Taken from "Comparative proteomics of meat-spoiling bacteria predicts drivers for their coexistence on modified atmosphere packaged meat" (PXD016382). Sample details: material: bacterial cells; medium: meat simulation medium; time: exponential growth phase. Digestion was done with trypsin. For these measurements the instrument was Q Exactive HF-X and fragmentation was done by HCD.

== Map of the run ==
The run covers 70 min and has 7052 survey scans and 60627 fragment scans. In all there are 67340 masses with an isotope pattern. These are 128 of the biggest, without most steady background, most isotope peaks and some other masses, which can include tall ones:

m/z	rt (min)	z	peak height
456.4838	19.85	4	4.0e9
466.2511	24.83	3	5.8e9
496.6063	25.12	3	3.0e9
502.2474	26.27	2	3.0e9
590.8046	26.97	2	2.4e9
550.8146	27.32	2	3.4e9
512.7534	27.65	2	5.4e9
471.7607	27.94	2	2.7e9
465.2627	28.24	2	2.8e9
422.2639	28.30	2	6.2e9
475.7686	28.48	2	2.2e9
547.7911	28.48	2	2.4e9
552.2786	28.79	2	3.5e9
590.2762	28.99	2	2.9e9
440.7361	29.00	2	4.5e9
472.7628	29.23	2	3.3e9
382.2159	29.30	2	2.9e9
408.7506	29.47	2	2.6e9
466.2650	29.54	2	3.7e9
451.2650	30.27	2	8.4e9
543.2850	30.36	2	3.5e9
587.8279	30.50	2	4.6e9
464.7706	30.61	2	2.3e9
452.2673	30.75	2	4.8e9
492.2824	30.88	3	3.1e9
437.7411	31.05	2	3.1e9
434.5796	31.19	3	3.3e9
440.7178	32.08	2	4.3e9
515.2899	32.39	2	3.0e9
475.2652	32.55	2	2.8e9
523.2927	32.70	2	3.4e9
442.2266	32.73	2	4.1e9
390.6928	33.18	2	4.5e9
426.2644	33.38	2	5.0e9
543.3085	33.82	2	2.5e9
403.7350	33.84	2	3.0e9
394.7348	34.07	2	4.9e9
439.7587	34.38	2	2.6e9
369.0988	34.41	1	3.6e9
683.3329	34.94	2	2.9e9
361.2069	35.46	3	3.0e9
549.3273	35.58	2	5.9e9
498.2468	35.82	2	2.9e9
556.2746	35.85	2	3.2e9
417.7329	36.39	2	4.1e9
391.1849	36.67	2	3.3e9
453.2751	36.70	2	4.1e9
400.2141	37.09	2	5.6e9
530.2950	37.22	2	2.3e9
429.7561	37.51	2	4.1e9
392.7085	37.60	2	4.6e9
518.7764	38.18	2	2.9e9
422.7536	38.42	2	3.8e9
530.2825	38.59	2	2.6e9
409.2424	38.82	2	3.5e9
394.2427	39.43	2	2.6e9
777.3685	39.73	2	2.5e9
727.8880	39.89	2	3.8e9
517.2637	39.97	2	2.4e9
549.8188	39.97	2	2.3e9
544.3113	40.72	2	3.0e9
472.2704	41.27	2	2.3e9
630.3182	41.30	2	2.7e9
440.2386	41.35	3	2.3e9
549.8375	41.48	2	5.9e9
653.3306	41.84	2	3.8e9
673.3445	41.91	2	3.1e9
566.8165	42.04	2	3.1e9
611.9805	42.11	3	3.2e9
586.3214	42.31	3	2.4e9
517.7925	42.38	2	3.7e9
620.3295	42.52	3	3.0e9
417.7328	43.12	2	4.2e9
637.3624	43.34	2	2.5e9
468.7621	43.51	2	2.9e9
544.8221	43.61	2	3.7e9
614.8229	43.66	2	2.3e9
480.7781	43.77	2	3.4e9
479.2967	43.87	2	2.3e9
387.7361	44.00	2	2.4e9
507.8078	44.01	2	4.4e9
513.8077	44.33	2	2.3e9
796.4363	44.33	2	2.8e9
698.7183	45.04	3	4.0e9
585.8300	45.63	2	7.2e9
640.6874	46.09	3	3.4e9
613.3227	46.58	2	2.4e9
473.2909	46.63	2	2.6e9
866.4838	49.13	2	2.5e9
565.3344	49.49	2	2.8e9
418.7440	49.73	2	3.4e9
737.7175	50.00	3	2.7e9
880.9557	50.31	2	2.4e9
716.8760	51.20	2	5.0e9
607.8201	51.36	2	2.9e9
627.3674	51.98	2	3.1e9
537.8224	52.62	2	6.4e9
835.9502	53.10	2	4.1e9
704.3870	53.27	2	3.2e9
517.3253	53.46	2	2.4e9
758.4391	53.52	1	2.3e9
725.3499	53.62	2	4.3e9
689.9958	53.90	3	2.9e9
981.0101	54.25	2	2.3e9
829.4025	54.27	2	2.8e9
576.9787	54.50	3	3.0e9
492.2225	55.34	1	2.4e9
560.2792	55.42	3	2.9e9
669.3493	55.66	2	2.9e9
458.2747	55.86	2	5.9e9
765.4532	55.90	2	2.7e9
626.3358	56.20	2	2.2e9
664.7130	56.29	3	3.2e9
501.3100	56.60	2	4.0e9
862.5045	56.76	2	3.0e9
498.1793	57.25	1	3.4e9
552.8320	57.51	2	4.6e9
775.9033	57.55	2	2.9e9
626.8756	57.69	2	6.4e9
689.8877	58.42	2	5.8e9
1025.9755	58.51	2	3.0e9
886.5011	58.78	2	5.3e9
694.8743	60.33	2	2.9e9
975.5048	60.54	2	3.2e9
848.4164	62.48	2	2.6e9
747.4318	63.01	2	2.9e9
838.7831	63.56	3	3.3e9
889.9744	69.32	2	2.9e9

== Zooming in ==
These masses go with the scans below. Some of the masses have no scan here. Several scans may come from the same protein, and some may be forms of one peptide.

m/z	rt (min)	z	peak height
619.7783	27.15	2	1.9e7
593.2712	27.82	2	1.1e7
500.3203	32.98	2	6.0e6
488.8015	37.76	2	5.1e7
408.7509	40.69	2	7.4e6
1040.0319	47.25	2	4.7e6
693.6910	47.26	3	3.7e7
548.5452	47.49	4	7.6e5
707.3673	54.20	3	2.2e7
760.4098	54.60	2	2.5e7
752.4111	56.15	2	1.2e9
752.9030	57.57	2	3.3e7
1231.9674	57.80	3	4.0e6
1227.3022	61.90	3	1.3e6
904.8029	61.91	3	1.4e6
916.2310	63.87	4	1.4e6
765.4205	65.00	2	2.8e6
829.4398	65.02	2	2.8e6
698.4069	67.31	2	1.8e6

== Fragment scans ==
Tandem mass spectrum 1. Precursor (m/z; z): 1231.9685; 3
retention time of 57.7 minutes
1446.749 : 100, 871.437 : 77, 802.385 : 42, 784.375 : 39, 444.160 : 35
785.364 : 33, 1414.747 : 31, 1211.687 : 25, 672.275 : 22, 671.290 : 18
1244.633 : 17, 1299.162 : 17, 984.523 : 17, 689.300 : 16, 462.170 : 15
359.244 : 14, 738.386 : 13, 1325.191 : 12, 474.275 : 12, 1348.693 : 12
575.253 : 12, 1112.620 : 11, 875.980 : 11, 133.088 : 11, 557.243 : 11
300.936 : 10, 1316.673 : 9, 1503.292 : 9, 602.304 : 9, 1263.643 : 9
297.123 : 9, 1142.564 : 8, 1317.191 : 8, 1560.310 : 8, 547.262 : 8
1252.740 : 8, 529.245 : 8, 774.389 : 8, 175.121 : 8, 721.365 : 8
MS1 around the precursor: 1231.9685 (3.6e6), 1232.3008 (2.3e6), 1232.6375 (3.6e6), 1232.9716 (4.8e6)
Ranked matches:
* EANM[+15.9949]LNIPVVAM[+15.9949]IDTNANPEVVDVKIPANDDAIR [0.90]
From: Small ribosomal subunit protein uS2 (rpsB, A0ABS7V4V1)
Identified fragments: 175.121 -> y1; 297.123 -> b3-H2O; 359.244 -> y3; 444.160 -> b4-H2O; 462.170 -> b4; 474.275 -> y4; 547.262 -> a5; 557.243 -> b5-H2O; 575.253 -> b5; 671.290 -> b6-H2O; 672.275 -> b6-NH3; 689.300 -> b6; 738.386 -> b7-CH4SO; 774.389 -> y7; 784.375 -> b7-H2O; 785.364 -> b7-NH3; 802.385 -> b7; 871.437 -> y8; 875.980 -> y16(2+); 984.523 -> y9; 1112.620 -> y10; 1211.687 -> y11; 1263.643 -> y23(2+); 1299.162 -> y24(2+); 1348.693 -> y25(2+); 1446.749 -> y27(2+); 1503.292 -> y28(2+); 1560.310 -> y29(2+)

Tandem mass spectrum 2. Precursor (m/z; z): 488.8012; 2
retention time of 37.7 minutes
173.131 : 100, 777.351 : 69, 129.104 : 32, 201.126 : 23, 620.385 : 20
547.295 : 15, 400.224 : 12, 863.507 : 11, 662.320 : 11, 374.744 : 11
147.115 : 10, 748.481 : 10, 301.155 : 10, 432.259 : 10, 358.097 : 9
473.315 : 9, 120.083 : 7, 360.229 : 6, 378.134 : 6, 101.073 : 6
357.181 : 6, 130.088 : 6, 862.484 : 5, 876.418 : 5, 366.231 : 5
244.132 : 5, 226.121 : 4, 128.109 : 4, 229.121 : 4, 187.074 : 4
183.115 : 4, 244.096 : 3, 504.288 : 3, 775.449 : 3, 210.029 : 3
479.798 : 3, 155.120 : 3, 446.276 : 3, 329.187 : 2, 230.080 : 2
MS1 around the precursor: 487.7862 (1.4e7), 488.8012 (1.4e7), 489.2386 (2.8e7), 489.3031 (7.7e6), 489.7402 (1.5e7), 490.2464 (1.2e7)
Ranked matches:
* LDKFLGGVK [0.99]
From: Small ribosomal subunit protein uS2 (rpsB, A0ABS7V4V1)
Identified fragments: 120.083 -> immonium F; 129.104 -> y1-H2O; 130.088 -> y1-NH3; 147.115 -> y1; 201.126 -> a2; 229.121 -> b2; 244.132 -> b4-NH3(2+); 329.187 -> b6-NH3(2+); 360.229 -> y4; 366.231 -> y7-NH3(2+); 374.744 -> y7(2+); 432.259 -> y8(2+); 473.315 -> y5; 479.798 -> precursor-H2O(2+); 504.288 -> b4; 620.385 -> y6; 748.481 -> y7; 863.507 -> y8

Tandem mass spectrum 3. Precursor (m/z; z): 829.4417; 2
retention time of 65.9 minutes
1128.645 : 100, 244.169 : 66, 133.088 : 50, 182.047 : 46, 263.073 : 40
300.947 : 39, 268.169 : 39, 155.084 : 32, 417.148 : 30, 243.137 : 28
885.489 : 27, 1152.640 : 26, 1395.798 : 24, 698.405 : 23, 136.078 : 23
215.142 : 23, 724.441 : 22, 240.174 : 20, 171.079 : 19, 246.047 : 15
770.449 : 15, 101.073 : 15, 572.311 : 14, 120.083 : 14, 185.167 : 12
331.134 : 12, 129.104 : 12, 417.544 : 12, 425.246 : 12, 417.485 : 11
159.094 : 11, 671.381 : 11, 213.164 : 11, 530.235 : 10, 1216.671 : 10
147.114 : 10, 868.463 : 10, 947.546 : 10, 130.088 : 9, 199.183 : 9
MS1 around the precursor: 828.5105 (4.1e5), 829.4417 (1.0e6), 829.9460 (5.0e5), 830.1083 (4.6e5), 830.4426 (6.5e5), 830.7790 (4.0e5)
Ranked matches:
* DM[+15.9949]PGLPDVLFVVDPK [0.90]
From: Small ribosomal subunit protein uS2 (rpsB, A0ABS7V4V1)
Identified fragments: 120.083 -> immonium F; 129.104 -> y1-H2O; 130.088 -> y1-NH3; 147.114 -> y1; 244.169 -> y2; 263.073 -> b2; 268.169 -> int. PGL; 417.148 -> b4; 425.246 -> int. LPDV; 530.235 -> b5; 572.311 -> int. PDVLF; 671.381 -> int. PDVLFV; 698.405 -> y13(2+); 1128.645 -> y10; 1395.798 -> y13

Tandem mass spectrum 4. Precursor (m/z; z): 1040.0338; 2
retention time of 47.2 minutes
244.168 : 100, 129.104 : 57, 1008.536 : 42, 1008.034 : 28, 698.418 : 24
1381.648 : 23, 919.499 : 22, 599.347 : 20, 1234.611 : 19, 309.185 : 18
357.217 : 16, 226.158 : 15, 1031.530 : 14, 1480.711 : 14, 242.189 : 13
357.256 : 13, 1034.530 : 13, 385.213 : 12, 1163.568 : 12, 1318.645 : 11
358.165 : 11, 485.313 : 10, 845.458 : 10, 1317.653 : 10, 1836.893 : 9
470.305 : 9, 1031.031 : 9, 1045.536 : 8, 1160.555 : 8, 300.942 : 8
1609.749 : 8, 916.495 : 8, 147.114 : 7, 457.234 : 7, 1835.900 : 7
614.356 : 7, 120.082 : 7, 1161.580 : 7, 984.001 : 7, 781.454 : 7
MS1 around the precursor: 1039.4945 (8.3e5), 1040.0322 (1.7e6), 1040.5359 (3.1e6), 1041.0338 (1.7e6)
Ranked matches:
* LKDLEVM[+15.9949]AEDGTFEQLPK [0.99]
From: Small ribosomal subunit protein uS2 (rpsB, A0ABS7V4V1)
Identified fragments: 120.082 -> immonium F; 129.104 -> y1-H2O; 147.114 -> y1; 226.158 -> y2-H2O; 242.189 -> b2; 244.168 -> y2; 357.217 -> b3; 357.256 -> y3; 358.165 -> int. DLE; 457.234 -> int. DLEV; 470.305 -> b4; 485.313 -> y4; 599.347 -> b5; 614.356 -> y5; 698.418 -> b6; 781.454 -> b7-CH4SO; 845.458 -> b7; 916.495 -> b8; 919.499 -> y8; 1008.034 -> precursor-CH4SO(2+); 1008.536 -> precursor-CH4SO(2+) M+1; 1031.031 -> precursor-H2O(2+); 1031.530 -> precursor-NH3(2+); 1034.530 -> y9; 1045.536 -> b9; 1160.555 -> b10; 1163.568 -> y10; 1234.611 -> y11; 1317.653 -> y12-CH4SO; 1318.645 -> b12; 1381.648 -> y12; 1480.711 -> y13; 1609.749 -> y14; 1835.900 -> b16; 1836.893 -> b16 M+1

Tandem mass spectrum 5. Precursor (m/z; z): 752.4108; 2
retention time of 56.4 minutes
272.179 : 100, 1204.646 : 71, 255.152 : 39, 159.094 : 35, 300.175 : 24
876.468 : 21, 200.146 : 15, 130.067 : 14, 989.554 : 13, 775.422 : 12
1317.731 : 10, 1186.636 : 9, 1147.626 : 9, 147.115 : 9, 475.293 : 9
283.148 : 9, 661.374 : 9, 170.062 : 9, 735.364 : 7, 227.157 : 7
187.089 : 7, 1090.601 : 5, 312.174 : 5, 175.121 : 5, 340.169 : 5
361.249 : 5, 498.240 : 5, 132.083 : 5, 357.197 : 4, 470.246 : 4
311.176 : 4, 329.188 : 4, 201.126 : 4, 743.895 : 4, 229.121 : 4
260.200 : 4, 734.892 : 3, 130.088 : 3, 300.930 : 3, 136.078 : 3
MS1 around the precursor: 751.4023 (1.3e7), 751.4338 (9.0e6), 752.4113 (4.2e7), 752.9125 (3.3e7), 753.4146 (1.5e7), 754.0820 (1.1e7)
Ranked matches:
* WLGGTLTNWNTIK [0.99]
From: Small ribosomal subunit protein uS2 (rpsB, A0ABS7V4V1)
Identified fragments: 130.088 -> y1-NH3; 147.115 -> y1; 159.094 -> immonium W; 260.200 -> y2; 272.179 -> a2; 300.175 -> b2; 311.176 -> int. LTN-H2O; 329.188 -> int. LTN; 357.197 -> b3; 361.249 -> y3; 475.293 -> y4; 661.374 -> y5; 743.895 -> precursor-NH3(2+); 775.422 -> y6; 876.468 -> y7; 989.554 -> y8; 1090.601 -> y9; 1147.626 -> y10; 1186.636 -> y11-H2O; 1204.646 -> y11; 1317.731 -> y12

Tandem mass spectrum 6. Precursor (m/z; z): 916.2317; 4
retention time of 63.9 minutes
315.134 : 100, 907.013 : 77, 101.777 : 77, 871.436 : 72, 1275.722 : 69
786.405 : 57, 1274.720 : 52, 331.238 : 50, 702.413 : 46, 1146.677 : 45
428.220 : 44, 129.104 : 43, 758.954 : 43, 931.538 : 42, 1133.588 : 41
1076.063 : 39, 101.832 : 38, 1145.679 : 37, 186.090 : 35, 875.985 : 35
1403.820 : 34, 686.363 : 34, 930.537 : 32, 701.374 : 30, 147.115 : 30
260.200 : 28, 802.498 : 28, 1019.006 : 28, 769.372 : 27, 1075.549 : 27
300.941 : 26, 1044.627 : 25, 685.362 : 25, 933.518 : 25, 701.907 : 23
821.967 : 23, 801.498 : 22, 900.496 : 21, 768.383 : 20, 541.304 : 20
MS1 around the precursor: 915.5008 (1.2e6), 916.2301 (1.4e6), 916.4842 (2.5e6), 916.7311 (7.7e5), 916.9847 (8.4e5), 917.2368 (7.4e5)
Ranked matches:
* EANMLNIPVVAMIDTNANPEVVDVKIPANDDAIR [0.60]
* something else [0.40]
From: Small ribosomal subunit protein uS2 (rpsB, A0ABS7V4V1), if the peptide is right
Identified fragments: 315.134 -> b3; 768.383 -> b7-H2O; 769.372 -> b7-NH3; 786.405 -> b7; 871.436 -> y8; 875.985 -> y16(2+); 1076.063 -> y20(2+); 1133.588 -> y21(2+)

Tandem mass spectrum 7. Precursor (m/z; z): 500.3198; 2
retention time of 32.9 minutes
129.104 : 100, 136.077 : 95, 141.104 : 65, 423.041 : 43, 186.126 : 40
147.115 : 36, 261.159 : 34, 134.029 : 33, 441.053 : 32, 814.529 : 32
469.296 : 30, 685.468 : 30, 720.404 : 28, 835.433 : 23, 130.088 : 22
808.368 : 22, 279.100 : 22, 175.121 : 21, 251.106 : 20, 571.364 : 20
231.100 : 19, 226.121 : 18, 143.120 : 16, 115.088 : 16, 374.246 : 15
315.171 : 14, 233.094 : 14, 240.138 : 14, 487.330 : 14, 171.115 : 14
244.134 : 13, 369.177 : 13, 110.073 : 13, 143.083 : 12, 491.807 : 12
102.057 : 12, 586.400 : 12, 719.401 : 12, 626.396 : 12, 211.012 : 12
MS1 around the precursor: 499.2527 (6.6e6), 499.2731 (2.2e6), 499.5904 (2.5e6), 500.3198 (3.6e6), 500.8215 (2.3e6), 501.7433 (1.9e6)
Ranked matches:
* [+57.0215]-KEVVLLNK [0.60]
* K[+57.0215]EVVLLNK [0.10]
* something else [0.30]
From: Small ribosomal subunit protein uS2 (rpsB, A0ABS7V4V1), if the peptide is right
Identified fragments, assuming the first: 102.057 -> immonium E; 129.104 -> y1-H2O; 130.088 -> y1-NH3; 147.115 -> y1; 186.126 -> b1; 244.134 -> y2-NH3; 261.159 -> y2; 315.171 -> b2; 374.246 -> y3; 487.330 -> y4; 491.807 -> precursor-NH3(2+); 586.400 -> y5; 626.396 -> b5; 685.468 -> y6

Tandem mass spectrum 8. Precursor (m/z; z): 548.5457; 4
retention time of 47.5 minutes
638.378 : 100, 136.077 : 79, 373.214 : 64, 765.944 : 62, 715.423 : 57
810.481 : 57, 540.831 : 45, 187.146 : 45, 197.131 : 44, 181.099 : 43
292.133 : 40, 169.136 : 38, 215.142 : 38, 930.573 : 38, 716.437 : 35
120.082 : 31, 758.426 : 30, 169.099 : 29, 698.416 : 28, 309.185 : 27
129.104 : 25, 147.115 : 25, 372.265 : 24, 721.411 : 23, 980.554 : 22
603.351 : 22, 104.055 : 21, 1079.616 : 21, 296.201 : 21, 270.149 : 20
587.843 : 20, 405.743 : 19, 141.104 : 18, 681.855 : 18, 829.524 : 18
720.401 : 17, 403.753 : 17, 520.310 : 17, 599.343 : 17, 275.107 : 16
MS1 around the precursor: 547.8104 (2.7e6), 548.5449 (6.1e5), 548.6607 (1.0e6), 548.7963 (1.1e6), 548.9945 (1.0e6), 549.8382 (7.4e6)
Relative to scan 4, the neutral mass is about 112.10 Da heavier. Shared peaks include that scan's b5, b6 and y1.
Ranked matches:
* LKDLEVMAEDGTFEQLPKK [0.90]
From: Small ribosomal subunit protein uS2 (rpsB, A0ABS7V4V1)
Identified fragments: 104.055 -> immonium M; 120.082 -> immonium F; 129.104 -> y1-H2O; 147.115 -> y1; 372.265 -> y3; 599.343 -> b5; 681.855 -> y12(2+); 698.416 -> b6

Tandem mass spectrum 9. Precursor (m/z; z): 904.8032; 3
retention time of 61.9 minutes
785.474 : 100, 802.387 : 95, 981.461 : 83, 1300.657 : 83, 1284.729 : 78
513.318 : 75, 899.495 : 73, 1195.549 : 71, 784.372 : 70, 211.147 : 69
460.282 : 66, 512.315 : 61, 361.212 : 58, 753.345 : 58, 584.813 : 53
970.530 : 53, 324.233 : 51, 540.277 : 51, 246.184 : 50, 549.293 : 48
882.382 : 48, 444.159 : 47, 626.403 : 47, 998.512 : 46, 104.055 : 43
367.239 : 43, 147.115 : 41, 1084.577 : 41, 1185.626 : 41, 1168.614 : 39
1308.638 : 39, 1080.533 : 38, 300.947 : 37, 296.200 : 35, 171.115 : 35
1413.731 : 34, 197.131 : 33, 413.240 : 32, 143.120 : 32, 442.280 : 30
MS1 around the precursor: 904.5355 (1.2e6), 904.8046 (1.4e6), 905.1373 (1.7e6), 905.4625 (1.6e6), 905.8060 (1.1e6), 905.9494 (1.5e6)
Ranked matches:
* EANM[+15.9949]LNIPVVAMIDTNANPEVVDVK [0.99]
From: Small ribosomal subunit protein uS2 (rpsB, A0ABS7V4V1)
Identified fragments: 104.055 -> immonium M; 143.120 -> int. VA-CO; 147.115 -> y1; 171.115 -> int. VA; 197.131 -> int. PV; 211.147 -> int. IP; 246.184 -> y2; 296.200 -> int. PVV; 361.212 -> y3; 367.239 -> int. PVVA; 444.159 -> b4-H2O; 460.282 -> y4; 540.277 -> int. PEVVD; 784.372 -> b7-H2O; 802.387 -> b7; 899.495 -> y8; 970.530 -> y9; 998.512 -> b9; 1084.577 -> y10; 1168.614 -> b11; 1185.626 -> y11; 1300.657 -> y12; 1413.731 -> y13

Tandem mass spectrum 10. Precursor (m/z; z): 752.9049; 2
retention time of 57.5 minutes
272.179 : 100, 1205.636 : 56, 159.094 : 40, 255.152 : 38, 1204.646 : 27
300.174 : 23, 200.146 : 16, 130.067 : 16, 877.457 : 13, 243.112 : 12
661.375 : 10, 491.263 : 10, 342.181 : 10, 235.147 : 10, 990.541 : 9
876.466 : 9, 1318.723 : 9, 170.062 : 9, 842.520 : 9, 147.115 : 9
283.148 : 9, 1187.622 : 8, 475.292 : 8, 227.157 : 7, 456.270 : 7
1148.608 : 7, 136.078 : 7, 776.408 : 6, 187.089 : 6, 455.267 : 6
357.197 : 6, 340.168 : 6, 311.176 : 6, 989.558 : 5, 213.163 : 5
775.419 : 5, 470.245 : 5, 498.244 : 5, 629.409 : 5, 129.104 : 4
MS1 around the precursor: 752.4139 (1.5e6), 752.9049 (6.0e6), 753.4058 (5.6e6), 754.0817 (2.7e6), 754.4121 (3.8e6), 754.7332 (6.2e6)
Against scan 5, the neutral mass is about 0.99 Da heavier. Shared peaks include scan 5's b2, b3, y1, y4 and y5. Moved by the same mass: scan 5's y6 to 776.408, y7 to 877.457, y8 to 990.541, y10 to 1148.608, y11 to 1205.636.
Ranked matches:
* WLGGTLTN[+0.9840]WNTIK [0.95]
From: Small ribosomal subunit protein uS2 (rpsB, A0ABS7V4V1)
Identified fragments: 129.104 -> y1-H2O; 147.115 -> y1; 159.094 -> immonium W; 272.179 -> a2; 300.174 -> b2; 357.197 -> b3; 475.292 -> y4; 661.375 -> y5; 776.408 -> y6; 877.457 -> y7; 990.541 -> y8; 1148.608 -> y10; 1187.622 -> y11-H2O; 1205.636 -> y11; 1318.723 -> y12

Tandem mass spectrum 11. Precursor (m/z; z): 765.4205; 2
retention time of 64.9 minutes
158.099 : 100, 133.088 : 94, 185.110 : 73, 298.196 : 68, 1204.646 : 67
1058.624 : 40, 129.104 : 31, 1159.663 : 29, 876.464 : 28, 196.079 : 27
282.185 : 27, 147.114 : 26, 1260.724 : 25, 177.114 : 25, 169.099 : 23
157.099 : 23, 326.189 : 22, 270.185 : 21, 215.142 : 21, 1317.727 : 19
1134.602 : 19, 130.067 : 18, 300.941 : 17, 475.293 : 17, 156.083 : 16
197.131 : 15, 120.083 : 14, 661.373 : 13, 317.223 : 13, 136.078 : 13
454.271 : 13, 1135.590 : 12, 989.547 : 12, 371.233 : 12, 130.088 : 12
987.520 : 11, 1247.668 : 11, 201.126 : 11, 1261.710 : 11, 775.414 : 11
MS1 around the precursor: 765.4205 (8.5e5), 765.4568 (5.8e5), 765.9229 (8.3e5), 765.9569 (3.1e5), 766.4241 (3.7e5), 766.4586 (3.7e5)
Compared with scan 5, the neutral mass is about 26.02 Da heavier. Shared peaks include scan 5's y1, y4, y5, y6, y7, y8, y11 and y12. Shifted by that mass: scan 5's b2 to 326.189.
Ranked matches:
* [+26.0157]-WLGGTLTNWNTIK [0.80]
* something else [0.20]
From: Small ribosomal subunit protein uS2 (rpsB, A0ABS7V4V1), if the peptide is right
Identified fragments: 129.104 -> y1-H2O; 130.088 -> y1-NH3; 147.114 -> y1; 185.110 -> a1; 298.196 -> a2; 326.189 -> b2; 475.293 -> y4; 661.373 -> y5; 775.414 -> y6; 876.464 -> y7; 989.547 -> y8; 1204.646 -> y11; 1317.727 -> y12

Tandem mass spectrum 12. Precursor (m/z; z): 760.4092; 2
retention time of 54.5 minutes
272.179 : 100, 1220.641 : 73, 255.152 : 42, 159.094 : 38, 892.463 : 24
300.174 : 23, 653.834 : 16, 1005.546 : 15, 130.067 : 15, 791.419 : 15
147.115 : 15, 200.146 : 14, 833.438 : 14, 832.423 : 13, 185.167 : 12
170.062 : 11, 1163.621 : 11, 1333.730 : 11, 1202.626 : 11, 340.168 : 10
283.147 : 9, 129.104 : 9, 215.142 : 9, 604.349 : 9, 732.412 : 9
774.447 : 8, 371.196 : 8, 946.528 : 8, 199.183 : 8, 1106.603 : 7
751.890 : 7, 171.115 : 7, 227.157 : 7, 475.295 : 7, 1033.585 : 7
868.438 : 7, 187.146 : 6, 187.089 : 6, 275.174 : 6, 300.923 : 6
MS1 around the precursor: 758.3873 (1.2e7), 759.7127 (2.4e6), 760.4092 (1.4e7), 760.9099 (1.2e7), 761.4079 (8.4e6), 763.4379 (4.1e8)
Relative to scan 5, the neutral mass is about 16.00 Da heavier. Shared peaks include that scan's b2, y1 and y4. Moved by the same mass: scan 5's y6 to 791.419, y7 to 892.463, y8 to 1005.546, y9 to 1106.603, y10 to 1163.621.
Ranked matches:
* WLGGTLTNW[+15.9949]NTIK [0.75]
* something else [0.25]
From: Small ribosomal subunit protein uS2 (rpsB, A0ABS7V4V1), if the peptide is right
Identified fragments: 129.104 -> y1-H2O; 147.115 -> y1; 159.094 -> immonium W; 171.115 -> int. LG; 187.146 -> int. TL-CO; 215.142 -> int. TL; 272.179 -> a2; 300.174 -> b2; 475.295 -> y4; 751.890 -> precursor-NH3(2+); 791.419 -> y6; 892.463 -> y7; 1005.546 -> y8; 1106.603 -> y9; 1163.621 -> y10; 1202.626 -> y11-H2O; 1220.641 -> y11; 1333.730 -> y12

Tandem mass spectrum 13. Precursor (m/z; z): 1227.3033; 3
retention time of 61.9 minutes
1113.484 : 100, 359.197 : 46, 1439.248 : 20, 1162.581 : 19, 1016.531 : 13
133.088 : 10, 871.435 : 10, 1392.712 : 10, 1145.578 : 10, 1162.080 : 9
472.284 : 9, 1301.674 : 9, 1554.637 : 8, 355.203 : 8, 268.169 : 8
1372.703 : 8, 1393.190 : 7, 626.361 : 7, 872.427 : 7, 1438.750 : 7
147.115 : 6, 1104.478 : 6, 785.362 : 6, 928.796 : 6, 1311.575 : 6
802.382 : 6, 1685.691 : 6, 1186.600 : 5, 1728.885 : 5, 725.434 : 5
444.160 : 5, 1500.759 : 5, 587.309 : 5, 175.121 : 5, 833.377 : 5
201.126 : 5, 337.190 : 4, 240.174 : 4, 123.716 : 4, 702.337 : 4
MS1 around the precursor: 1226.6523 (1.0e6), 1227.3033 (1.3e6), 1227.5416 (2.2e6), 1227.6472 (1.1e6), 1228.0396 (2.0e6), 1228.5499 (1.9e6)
Ranked matches:
* EANM[+15.9949]LNIPVVAMIDTN[+0.9840]ANPEVVDVKIPANDDAIR isolated at M+1 [0.15]
* EANM[+15.9949]LNIPVVAMIDTNANPEVVDVKIPANDDAIR isolated at M+2 [0.10]
* EANM[+15.9949]LNIPVVAMIDTNAN[+0.9840]PEVVDVKIPANDDAIR isolated at M+1 [0.05]
* something else [0.70]
From: Small ribosomal subunit protein uS2 (rpsB, A0ABS7V4V1), if the peptide is right
Identified fragments, assuming the first: 175.121 -> y1; 444.160 -> b4-H2O; 785.362 -> b7-NH3; 802.382 -> b7; 871.435 -> y8; 1439.248 -> y27(2+)

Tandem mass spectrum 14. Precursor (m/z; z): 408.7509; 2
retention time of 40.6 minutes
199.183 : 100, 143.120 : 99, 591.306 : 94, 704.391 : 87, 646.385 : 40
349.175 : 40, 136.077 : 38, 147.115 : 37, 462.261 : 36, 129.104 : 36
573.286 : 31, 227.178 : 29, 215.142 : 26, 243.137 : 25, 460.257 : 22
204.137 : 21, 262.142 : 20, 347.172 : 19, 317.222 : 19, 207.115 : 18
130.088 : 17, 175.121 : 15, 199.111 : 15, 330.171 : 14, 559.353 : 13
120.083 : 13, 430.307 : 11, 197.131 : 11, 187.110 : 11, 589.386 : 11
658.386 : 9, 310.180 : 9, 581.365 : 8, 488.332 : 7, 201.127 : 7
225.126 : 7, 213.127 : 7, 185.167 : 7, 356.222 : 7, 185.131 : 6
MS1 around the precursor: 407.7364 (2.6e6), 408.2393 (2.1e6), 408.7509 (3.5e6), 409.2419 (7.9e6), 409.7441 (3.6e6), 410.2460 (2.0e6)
Ranked matches:
* KEEIAVK [0.90]
From: Small ribosomal subunit protein uS2 (rpsB, A0ABS7V4V1)
Identified fragments: 129.104 -> y1-H2O; 130.088 -> y1-NH3; 147.115 -> y1; 317.222 -> y3; 430.307 -> y4; 559.353 -> y5

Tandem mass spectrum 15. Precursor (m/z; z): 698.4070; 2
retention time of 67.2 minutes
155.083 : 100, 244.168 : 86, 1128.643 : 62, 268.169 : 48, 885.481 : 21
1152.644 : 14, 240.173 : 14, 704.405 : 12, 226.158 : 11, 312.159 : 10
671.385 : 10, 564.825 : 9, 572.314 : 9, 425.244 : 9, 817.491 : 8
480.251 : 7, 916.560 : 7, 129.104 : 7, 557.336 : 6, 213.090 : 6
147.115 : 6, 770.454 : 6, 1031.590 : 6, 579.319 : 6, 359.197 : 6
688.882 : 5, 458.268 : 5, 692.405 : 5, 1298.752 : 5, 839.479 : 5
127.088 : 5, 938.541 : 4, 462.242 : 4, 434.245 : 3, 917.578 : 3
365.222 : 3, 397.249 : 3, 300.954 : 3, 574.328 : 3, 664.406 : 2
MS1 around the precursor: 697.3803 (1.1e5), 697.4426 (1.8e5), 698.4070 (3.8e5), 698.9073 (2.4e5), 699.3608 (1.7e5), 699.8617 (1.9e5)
Compared with scan 3, the neutral mass is about 262.07 Da lighter. Shared peaks include scan 3's y1, y2 and y10. Moved by the same mass: scan 3's b4 to 155.083 (b2 here), b5 to 268.169 (b3 here).
Ranked matches:
* PGLPDVLFVVDPK [0.99]
From: Small ribosomal subunit protein uS2 (rpsB, A0ABS7V4V1)
Identified fragments: 127.088 -> a2; 129.104 -> y1-H2O; 147.115 -> y1; 155.083 -> b2; 213.090 -> int. PD; 226.158 -> y2-H2O; 240.173 -> a3; 244.168 -> y2; 268.169 -> b3; 312.159 -> int. PDV; 359.197 -> y3; 365.222 -> b4; 425.244 -> int. LPDV; 458.268 -> y4; 462.242 -> b5-H2O; 480.251 -> b5; 557.336 -> y5; 564.825 -> y10(2+); 572.314 -> int. PDVLF; 579.319 -> b6; 664.406 -> a7; 671.385 -> int. PDVLFV; 692.405 -> b7; 704.405 -> y6; 817.491 -> y7; 839.479 -> b8; 916.560 -> y8; 938.541 -> b9; 1031.590 -> y9; 1128.643 -> y10; 1152.644 -> b11; 1298.752 -> y12

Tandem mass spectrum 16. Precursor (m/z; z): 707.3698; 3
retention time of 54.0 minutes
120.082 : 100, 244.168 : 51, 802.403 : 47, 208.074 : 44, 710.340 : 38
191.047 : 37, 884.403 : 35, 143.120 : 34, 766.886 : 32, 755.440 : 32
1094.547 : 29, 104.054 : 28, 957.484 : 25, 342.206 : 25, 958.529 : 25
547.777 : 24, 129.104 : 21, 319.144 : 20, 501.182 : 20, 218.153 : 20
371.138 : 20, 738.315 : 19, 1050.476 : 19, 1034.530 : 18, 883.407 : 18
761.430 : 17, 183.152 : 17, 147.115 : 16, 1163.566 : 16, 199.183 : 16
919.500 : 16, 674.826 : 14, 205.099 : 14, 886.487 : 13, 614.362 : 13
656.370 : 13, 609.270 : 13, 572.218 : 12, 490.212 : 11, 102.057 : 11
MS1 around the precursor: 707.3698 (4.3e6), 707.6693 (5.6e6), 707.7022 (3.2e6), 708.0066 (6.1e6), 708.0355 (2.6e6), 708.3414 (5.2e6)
Ranked matches:
* [+57.0215]-LKDLEVMAEDGTFEQLPK [0.40]
* LK[+57.0215]DLEVMAEDGTFEQLPK [0.15]
* LKD[+57.0215]LEVMAEDGTFEQLPK [0.05]
* LKDLE[+57.0215]VMAEDGTFEQLPK [0.05]
* something else [0.35]
From: Small ribosomal subunit protein uS2 (rpsB, A0ABS7V4V1), if the peptide is right
Identified fragments, assuming the first: 102.057 -> immonium E; 104.054 -> immonium M; 120.082 -> immonium F; 129.104 -> y1-H2O; 143.120 -> a1; 147.115 -> y1; 244.168 -> y2; 342.206 -> int. LEV; 614.362 -> y5; 656.370 -> b5; 755.440 -> b6; 761.430 -> y6; 886.487 -> b7; 919.500 -> y8; 1034.530 -> y9; 1163.566 -> y10

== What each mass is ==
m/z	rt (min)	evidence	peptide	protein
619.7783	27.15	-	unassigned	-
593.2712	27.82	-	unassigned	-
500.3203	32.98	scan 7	[+57.0215]-KEVVLLNK (uncertain)	rpsB, if the peptide is right
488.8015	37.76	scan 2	LDKFLGGVK	rpsB
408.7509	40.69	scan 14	KEEIAVK	rpsB
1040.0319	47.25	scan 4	LKDLEVM[+15.9949]AEDGTFEQLPK	rpsB
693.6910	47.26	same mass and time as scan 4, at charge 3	LKDLEVM[+15.9949]AEDGTFEQLPK	rpsB
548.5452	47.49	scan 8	LKDLEVMAEDGTFEQLPKK	rpsB
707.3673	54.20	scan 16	[+57.0215]-LKDLEVMAEDGTFEQLPK (only a guess)	rpsB, if the peptide is right
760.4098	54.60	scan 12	WLGGTLTNW[+15.9949]NTIK (uncertain)	rpsB, if the peptide is right
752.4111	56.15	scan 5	WLGGTLTNWNTIK	rpsB
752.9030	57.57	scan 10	WLGGTLTN[+0.9840]WNTIK	rpsB
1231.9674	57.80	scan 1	EANM[+15.9949]LNIPVVAM[+15.9949]IDTNANPEVVDVKIPANDDAIR	rpsB
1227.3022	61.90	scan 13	EANM[+15.9949]LNIPVVAMIDTN[+0.9840]ANPEVVDVKIPANDDAIR isolated at M+1 (only a guess)	rpsB, if the peptide is right
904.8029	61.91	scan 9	EANM[+15.9949]LNIPVVAMIDTNANPEVVDVK	rpsB
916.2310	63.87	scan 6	EANMLNIPVVAMIDTNANPEVVDVKIPANDDAIR (uncertain)	rpsB, if the peptide is right
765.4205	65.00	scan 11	[+26.0157]-WLGGTLTNWNTIK (uncertain)	rpsB, if the peptide is right
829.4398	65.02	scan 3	DM[+15.9949]PGLPDVLFVVDPK	rpsB
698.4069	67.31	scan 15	PGLPDVLFVVDPK	rpsB

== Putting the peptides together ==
- Scans 1, 2, 3, 4, 5, 8, 9, 10, 14 and 15: 9 peptides of Small ribosomal subunit protein uS2 (rpsB, A0ABS7V4V1). These scans cover residues 96-108, 114-132 and 144-208 of its 259 residues. Scans 6, 7, 11, 12, 13 and 16 may belong here too.